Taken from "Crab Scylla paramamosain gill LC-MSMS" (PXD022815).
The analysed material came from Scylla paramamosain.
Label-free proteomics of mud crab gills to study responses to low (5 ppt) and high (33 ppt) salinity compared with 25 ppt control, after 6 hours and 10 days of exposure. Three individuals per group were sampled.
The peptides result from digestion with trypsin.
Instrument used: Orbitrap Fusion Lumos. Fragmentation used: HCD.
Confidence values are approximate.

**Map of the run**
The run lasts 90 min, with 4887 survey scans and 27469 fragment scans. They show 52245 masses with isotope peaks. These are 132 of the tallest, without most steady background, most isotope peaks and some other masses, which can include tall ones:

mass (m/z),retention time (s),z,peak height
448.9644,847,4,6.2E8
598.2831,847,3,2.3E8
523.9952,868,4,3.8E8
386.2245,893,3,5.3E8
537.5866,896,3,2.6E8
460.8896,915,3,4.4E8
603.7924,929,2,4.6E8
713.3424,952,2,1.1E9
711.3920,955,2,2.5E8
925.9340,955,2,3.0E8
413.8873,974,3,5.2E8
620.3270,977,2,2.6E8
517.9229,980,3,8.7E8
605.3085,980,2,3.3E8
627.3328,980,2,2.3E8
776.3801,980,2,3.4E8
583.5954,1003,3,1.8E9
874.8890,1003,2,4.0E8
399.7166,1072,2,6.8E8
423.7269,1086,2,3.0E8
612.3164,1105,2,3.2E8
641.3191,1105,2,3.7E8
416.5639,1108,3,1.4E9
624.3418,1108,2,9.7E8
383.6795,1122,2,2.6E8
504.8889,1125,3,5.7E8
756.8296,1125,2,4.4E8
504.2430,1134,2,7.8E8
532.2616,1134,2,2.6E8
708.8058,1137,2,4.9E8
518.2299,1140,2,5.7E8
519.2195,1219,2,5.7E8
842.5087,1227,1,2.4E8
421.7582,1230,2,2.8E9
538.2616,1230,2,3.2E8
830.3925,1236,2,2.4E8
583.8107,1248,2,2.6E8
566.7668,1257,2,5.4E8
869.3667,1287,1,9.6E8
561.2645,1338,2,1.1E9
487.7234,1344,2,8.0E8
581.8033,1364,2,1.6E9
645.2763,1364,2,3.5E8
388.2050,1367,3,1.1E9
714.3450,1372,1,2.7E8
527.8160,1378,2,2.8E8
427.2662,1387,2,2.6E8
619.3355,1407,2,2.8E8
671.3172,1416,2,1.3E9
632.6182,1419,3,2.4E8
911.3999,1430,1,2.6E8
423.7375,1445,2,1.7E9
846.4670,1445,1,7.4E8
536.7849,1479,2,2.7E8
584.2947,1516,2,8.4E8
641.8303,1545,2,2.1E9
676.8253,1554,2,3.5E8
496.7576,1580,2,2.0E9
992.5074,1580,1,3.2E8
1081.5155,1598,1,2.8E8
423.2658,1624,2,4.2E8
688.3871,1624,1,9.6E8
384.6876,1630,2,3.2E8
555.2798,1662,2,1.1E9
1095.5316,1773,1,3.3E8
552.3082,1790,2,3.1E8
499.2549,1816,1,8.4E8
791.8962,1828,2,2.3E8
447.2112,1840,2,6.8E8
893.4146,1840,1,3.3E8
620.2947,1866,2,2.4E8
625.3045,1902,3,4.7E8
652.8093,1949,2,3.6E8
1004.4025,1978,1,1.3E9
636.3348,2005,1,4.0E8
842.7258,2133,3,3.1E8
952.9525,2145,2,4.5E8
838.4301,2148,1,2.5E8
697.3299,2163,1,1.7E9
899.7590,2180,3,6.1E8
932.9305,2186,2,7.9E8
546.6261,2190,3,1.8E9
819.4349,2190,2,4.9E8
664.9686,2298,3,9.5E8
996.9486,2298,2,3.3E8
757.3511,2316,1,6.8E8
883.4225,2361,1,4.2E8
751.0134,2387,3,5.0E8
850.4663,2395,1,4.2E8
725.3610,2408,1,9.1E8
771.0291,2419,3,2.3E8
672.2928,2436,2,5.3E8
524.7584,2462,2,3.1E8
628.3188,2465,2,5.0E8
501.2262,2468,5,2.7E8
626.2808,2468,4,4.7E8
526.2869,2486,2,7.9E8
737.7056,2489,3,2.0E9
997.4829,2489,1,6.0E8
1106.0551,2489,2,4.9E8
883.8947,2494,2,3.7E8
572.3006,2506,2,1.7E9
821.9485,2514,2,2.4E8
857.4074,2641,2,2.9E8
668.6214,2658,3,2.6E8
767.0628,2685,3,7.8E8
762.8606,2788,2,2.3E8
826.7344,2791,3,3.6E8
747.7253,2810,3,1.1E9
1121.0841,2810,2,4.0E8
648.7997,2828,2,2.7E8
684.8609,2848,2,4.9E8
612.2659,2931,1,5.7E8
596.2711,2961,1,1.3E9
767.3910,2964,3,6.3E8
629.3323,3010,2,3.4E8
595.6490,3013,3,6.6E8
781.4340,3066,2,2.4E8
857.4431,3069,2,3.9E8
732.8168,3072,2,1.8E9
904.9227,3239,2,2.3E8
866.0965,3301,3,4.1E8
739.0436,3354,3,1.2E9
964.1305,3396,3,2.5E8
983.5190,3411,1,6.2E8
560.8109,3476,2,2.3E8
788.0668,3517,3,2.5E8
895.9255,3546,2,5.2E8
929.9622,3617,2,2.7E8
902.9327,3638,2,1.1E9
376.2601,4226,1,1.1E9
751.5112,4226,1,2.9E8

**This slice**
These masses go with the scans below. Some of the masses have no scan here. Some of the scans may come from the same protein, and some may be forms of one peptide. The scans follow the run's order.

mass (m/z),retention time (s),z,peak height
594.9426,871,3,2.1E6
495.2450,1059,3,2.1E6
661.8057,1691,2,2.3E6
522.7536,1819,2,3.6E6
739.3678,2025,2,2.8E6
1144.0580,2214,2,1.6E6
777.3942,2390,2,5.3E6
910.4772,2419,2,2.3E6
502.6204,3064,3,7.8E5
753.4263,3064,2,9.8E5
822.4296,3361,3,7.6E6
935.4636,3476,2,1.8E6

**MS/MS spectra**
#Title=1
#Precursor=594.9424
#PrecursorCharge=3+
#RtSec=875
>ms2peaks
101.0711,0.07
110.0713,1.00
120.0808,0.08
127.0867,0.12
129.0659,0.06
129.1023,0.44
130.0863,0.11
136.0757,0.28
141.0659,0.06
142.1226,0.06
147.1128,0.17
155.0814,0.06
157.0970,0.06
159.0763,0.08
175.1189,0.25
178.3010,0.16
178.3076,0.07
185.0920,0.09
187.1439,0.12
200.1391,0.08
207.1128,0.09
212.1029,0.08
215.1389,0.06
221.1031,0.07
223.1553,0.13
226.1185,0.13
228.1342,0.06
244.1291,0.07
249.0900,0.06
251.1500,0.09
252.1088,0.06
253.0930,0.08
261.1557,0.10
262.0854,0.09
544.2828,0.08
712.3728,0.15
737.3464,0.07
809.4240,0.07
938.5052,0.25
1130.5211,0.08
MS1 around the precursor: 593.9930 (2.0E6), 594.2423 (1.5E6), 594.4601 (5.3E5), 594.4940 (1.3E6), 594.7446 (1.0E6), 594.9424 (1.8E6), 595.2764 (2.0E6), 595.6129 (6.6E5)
Marked peaks: 147.1128 y1 | 261.1557 y2 | 215.1389 b2 | 129.1023 y1-H2O | 130.0863 y1-NH3 | 244.1291 y2-NH3 | 737.3464 y6-CH4SO | 1130.5211 y11-CH4SO | 187.1439 a2 | 110.0713 imm H | 136.0757 imm Y
Peptide: LTM(ox)NLGAGAHTM(ox)EYNK (prob. 60%)

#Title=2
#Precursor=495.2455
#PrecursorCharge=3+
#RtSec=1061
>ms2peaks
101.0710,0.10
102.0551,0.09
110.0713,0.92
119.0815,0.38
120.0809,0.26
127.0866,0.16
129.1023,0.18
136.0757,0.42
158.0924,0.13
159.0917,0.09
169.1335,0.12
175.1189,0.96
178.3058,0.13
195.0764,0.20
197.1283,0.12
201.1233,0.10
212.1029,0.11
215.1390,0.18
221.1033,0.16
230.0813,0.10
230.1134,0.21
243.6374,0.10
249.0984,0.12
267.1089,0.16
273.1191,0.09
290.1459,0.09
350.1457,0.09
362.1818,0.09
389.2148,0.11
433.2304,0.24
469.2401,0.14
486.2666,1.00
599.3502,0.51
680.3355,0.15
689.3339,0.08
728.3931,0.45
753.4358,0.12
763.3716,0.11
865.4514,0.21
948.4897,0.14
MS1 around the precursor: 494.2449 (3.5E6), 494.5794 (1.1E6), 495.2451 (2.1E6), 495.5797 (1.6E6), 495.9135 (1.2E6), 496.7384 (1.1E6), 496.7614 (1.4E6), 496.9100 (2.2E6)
Marked peaks: 175.1189 y1 | 290.1459 y2 | 389.2148 y3 | 486.2666 y4 | 243.6374 y4++ | 599.3502 y5 | 728.3931 y6 | 865.4514 y7 | 433.2304 y7++ | 230.1134 b2 | 158.0924 y1-NH3 | 273.1191 y2-NH3 | 469.2401 y4-NH3 | 948.4897 y8-CH4SO | 212.1029 b2-H2O | 169.1335 internal PV-CO | 197.1283 internal PV | 249.0984 internal HE-H2O | 267.1089 internal HE | 101.0710 imm Q | 102.0551 imm E | 110.0713 imm H
Peptide: TQEIM(ox)HELPVDR (prob. 99%)

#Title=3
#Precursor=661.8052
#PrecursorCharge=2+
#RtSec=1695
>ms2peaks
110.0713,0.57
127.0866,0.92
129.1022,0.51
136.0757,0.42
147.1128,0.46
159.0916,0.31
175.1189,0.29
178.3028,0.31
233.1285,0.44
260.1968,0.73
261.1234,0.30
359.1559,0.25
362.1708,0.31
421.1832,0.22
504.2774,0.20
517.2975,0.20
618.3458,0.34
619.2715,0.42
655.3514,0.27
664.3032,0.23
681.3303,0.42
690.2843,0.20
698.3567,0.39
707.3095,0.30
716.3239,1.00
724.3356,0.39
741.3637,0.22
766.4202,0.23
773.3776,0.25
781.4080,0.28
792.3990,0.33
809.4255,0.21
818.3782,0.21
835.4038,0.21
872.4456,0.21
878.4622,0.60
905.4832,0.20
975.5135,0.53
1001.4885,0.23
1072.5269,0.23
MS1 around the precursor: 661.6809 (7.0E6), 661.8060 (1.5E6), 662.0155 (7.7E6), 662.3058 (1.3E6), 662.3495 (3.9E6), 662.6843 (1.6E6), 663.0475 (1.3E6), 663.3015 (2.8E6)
Marked peaks: 175.1189 y1 | 504.2774 y4 | 773.3776 y7-CH4SO | 872.4456 y8-CH4SO | 1001.4885 y9-CH4SO | 1072.5269 y10-CH4SO | 159.0916 imm W
Peptide: WAEVM(ox)ADDITR (prob. 30%)

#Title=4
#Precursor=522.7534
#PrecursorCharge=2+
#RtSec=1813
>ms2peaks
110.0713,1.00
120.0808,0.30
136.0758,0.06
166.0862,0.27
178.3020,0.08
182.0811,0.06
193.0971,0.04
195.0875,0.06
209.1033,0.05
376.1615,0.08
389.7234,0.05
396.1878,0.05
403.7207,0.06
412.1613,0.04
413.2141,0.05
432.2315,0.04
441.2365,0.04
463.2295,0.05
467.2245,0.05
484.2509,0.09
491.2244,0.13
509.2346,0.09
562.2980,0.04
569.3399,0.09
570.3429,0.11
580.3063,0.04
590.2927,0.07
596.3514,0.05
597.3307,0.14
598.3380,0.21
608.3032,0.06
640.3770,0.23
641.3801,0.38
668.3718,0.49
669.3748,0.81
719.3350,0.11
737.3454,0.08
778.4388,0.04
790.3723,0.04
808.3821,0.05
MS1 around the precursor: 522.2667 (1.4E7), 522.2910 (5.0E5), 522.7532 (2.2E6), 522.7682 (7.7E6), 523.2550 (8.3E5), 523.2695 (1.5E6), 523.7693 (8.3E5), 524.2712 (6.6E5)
Marked peaks: 166.0862 y1 | 509.2346 b4 | 608.3032 b5 | 737.3454 b6 | 808.3821 b7 | 491.2244 b4-H2O | 590.2927 b5-H2O | 719.3350 b6-H2O | 790.3723 b7-H2O | 580.3063 a5 | 110.0713 imm H | 120.0808 imm F
Peptide: ELEHVEAAF (prob. 99%)

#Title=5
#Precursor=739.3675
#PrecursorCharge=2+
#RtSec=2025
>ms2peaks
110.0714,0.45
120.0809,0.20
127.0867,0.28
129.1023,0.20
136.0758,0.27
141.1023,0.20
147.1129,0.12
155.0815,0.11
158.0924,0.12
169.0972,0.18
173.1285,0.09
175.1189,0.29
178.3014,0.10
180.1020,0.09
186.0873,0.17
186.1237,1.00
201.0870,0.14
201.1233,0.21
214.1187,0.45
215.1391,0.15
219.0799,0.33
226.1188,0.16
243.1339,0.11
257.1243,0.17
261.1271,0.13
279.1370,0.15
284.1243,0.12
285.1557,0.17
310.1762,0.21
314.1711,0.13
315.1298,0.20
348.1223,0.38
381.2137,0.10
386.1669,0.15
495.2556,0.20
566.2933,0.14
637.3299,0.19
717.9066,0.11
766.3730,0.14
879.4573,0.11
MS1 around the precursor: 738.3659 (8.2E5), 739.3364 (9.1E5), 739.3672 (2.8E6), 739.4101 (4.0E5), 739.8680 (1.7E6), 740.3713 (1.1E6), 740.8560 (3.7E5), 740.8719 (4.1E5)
Marked peaks: 147.1129 y1 | 310.1762 y2 | 381.2137 y3 | 495.2556 y4 | 566.2933 y5 | 637.3299 y6 | 766.3730 y7 | 879.4573 y8 | 214.1187 b2 | 285.1557 b3 | 129.1023 y1-H2O | 186.1237 a2 | 257.1243 internal AAN | 314.1711 internal ALE | 315.1298 internal AEN | 386.1669 internal AENA | 136.0758 imm Y
Peptide: NVAENALEAANAYK (prob. 99%)

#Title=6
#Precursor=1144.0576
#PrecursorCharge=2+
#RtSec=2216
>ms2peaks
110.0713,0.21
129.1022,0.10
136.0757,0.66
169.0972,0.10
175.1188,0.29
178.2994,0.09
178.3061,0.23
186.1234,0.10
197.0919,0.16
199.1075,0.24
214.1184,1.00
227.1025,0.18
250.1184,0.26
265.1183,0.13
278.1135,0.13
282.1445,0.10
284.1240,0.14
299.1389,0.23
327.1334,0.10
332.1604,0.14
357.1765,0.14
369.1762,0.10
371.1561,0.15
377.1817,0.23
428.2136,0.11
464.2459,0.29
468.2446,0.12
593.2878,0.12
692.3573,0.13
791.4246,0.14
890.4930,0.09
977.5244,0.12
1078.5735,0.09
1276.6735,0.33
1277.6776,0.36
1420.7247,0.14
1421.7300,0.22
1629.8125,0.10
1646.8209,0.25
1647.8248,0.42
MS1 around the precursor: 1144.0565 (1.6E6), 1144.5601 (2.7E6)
Marked peaks: 175.1188 y1 | 464.2459 y4 | 593.2878 y5 | 692.3573 y6 | 791.4246 y7 | 890.4930 y8 | 977.5244 y9 | 1078.5735 y10 | 1276.6735 y12 | 1420.7247 y14 | 1646.8209 y16 | 214.1184 b2 | 377.1817 b3 | 197.0919 b2-NH3 | 186.1234 a2 | 199.1075 internal TP | 227.1025 internal PE | 250.1184 internal NY-CO | 265.1183 internal YT | 278.1135 internal NY | 284.1240 internal PEG | 299.1389 internal YY-CO | 327.1334 internal YY | 371.1561 internal PEGS | 136.0757 imm Y | 1277.6776 y12 isotope | 1421.7300 y14 isotope | 1647.8248 y16 isotope
Peptide: VNYYTPEGSPTTSVVVETSTR (prob. 99%)

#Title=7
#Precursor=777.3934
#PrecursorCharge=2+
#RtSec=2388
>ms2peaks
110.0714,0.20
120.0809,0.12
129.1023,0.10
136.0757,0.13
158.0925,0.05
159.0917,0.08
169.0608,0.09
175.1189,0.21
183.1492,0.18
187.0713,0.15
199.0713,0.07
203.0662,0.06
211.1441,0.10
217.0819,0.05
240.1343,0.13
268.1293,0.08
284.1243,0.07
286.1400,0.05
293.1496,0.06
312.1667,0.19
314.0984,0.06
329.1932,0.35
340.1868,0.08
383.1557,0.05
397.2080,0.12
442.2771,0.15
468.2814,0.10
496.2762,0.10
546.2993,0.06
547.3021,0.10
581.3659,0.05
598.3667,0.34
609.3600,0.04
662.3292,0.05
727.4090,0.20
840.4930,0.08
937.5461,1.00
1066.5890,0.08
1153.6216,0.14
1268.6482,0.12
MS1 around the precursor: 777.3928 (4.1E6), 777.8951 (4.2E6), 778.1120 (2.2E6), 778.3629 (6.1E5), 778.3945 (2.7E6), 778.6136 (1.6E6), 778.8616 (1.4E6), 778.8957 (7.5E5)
Marked peaks: 175.1189 y1 | 329.1932 y3 | 442.2771 y4 | 598.3667 y6 | 727.4090 y7 | 840.4930 y8 | 937.5461 y9 | 1066.5890 y10 | 1153.6216 y11 | 1268.6482 y12 | 187.0713 b2 | 286.1400 b3 | 158.0925 y1-NH3 | 312.1667 y3-NH3 | 169.0608 b2-H2O | 268.1293 b3-H2O | 383.1557 b4-H2O | 183.1492 internal PI-CO | 199.0713 internal SE-H2O | 203.0662 internal DS | 211.1441 internal PI | 217.0819 internal SE | 340.1868 internal EPI | 397.2080 internal PIEG | 496.2762 internal PIEGV | 609.3600 internal PIEGVL
Peptide: EGVDSEPIEGVLPGR (prob. 99%)

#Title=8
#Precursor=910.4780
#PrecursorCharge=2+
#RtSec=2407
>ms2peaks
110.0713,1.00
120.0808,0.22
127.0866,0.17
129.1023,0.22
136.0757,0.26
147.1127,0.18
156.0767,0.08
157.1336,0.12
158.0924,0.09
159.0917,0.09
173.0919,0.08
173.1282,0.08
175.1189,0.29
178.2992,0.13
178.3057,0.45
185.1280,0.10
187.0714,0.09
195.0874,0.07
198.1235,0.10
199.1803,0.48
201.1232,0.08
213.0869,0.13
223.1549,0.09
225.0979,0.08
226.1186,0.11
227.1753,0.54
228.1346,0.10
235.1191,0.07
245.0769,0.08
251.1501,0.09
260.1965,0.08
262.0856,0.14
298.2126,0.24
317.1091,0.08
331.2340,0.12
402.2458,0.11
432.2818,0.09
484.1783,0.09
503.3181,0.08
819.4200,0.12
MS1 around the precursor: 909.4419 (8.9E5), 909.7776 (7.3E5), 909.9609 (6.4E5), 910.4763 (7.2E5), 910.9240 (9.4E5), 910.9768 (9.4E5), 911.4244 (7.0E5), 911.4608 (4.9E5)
Marked peaks: 147.1127 y1 | 260.1965 y2 | 331.2340 y3 | 432.2818 y4 | 503.3181 y5 | 819.4200 y8 | 227.1753 b2 | 298.2126 b3 | 129.1023 y1-H2O | 199.1803 a2 | 317.1091 internal SND
Peptide: LLALNM(ox)ETVSNDATALK (prob. 99%)

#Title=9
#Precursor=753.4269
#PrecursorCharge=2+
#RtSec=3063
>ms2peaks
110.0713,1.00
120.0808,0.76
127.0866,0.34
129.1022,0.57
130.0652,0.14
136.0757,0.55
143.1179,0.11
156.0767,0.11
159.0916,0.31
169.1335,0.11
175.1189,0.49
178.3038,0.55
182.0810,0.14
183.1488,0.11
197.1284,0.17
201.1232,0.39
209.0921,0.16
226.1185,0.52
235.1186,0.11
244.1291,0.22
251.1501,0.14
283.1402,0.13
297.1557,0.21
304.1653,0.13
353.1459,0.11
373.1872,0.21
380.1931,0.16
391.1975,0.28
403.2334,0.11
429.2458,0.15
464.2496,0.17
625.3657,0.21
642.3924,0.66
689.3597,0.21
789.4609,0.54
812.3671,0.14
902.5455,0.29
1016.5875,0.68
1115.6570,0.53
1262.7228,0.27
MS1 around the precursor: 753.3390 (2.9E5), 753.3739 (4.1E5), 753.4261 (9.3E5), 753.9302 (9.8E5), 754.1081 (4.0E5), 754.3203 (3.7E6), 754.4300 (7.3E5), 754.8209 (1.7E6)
Marked peaks: 175.1189 y1 | 642.3924 y6 | 789.4609 y7 | 902.5455 y8 | 1016.5875 y9 | 1115.6570 y10 | 1262.7228 y11 | 244.1291 b2 | 391.1975 b3 | 429.2458 y4-NH3 | 625.3657 y6-NH3 | 226.1185 b2-H2O | 373.1872 b3-H2O | 169.1335 internal PV-CO | 197.1284 internal PV | 201.1232 internal VT | 120.0808 imm F
Peptide: DKFVNLFPVTGLR (prob. 99%)

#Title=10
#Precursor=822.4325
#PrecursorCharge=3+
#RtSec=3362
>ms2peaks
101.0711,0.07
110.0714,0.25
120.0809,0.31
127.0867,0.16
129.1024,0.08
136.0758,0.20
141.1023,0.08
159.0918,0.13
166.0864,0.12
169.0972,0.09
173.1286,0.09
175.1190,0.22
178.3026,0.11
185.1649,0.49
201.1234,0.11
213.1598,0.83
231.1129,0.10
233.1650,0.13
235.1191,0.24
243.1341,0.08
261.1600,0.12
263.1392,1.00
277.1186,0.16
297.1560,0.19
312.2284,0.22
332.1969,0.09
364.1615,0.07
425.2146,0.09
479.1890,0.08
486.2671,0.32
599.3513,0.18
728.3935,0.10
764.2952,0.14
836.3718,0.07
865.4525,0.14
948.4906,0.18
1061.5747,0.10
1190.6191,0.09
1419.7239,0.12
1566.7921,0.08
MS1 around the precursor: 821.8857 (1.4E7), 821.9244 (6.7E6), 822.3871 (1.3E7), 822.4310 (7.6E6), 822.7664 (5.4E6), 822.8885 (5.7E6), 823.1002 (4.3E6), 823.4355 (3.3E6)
Against scan 2, the neutral mass is about 981.56 Da heavier. The peaks in common include that scan's y1, y4, y5, y6 and y7.
Marked peaks: 175.1190 y1 | 486.2671 y4 | 599.3513 y5 | 728.3935 y6 | 865.4525 y7 | 213.1598 b2 | 312.2284 b3 | 948.4906 y8-CH4SO | 1061.5747 y9-CH4SO | 1190.6191 y10-CH4SO | 1419.7239 y12-CH4SO | 1566.7921 y13-CH4SO | 185.1649 a2 | 141.1023 internal PA-CO | 169.0972 internal PA | 243.1341 internal EI | 297.1560 internal PAQ | 425.2146 internal PAQQ | 101.0711 imm Q | 110.0714 imm H | 120.0809 imm F
Peptide: VLVVPAQQFTQEIM(ox)HELPVDR (prob. 85%)

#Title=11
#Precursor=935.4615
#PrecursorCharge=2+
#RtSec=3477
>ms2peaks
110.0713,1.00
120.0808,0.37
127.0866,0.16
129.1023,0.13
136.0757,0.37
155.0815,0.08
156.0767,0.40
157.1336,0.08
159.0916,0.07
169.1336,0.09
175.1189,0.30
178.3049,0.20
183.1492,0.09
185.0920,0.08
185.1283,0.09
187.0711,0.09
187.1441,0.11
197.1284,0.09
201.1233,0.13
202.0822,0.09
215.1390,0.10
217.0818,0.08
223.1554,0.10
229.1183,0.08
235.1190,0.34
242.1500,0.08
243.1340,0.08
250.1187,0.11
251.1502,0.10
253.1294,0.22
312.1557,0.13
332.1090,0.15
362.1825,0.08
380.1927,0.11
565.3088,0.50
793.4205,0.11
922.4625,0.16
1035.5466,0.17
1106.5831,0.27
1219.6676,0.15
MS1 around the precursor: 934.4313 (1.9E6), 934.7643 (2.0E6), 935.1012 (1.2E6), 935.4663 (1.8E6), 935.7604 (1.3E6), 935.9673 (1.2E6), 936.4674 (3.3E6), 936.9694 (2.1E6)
Marked peaks: 175.1189 y1 | 565.3088 y5 | 793.4205 y7 | 922.4625 y8 | 1035.5466 y9 | 1106.5831 y10 | 1219.6676 y11 | 155.0815 b2-H2O | 332.1090 internal TDD | 120.0808 imm F | 136.0757 imm Y
Peptide: ATTDDFLALELDAGYVR (prob. 90%)

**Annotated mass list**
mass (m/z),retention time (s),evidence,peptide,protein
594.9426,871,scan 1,LTM(ox)NLGAGAHTM(ox)EYNK (uncertain),"Laminin subunit alpha (A0AAW0TGI6), if the peptide is right"
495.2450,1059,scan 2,TQEIM(ox)HELPVDR,Laminin subunit alpha (A0AAW0TGI6)
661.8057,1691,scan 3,WAEVM(ox)ADDITR (only a guess),"Laminin subunit alpha (A0AAW0TGI6), if the peptide is right"
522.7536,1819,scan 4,ELEHVEAAF,Laminin subunit alpha (A0AAW0TGI6)
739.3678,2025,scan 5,NVAENALEAANAYK,Laminin subunit alpha (A0AAW0TGI6)
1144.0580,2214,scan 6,VNYYTPEGSPTTSVVVETSTR,Laminin subunit alpha (A0AAW0TGI6)
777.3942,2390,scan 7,EGVDSEPIEGVLPGR,Laminin subunit alpha (A0AAW0TGI6)
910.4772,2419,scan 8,LLALNM(ox)ETVSNDATALK,Laminin subunit alpha (A0AAW0TGI6)
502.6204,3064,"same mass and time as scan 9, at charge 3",DKFVNLFPVTGLR,Laminin subunit alpha (A0AAW0TGI6)
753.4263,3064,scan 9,DKFVNLFPVTGLR,Laminin subunit alpha (A0AAW0TGI6)
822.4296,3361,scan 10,VLVVPAQQFTQEIM(ox)HELPVDR,Laminin subunit alpha (A0AAW0TGI6)
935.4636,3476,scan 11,ATTDDFLALELDAGYVR,Laminin subunit alpha (A0AAW0TGI6)

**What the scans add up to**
- Scans 2, 4, 5, 6, 7, 8, 9, 10 and 11: 9 peptides of Laminin subunit alpha (O3P69_010835, A0AAW0TGI6). These scans cover residues 1069-1089, 1323-1343, 2230-2238, 2463-2476, 2567-2583, 2745-2761, 2804-2818 and 2887-2899 of its 3695 residues. Scans 1 and 3 may belong here too.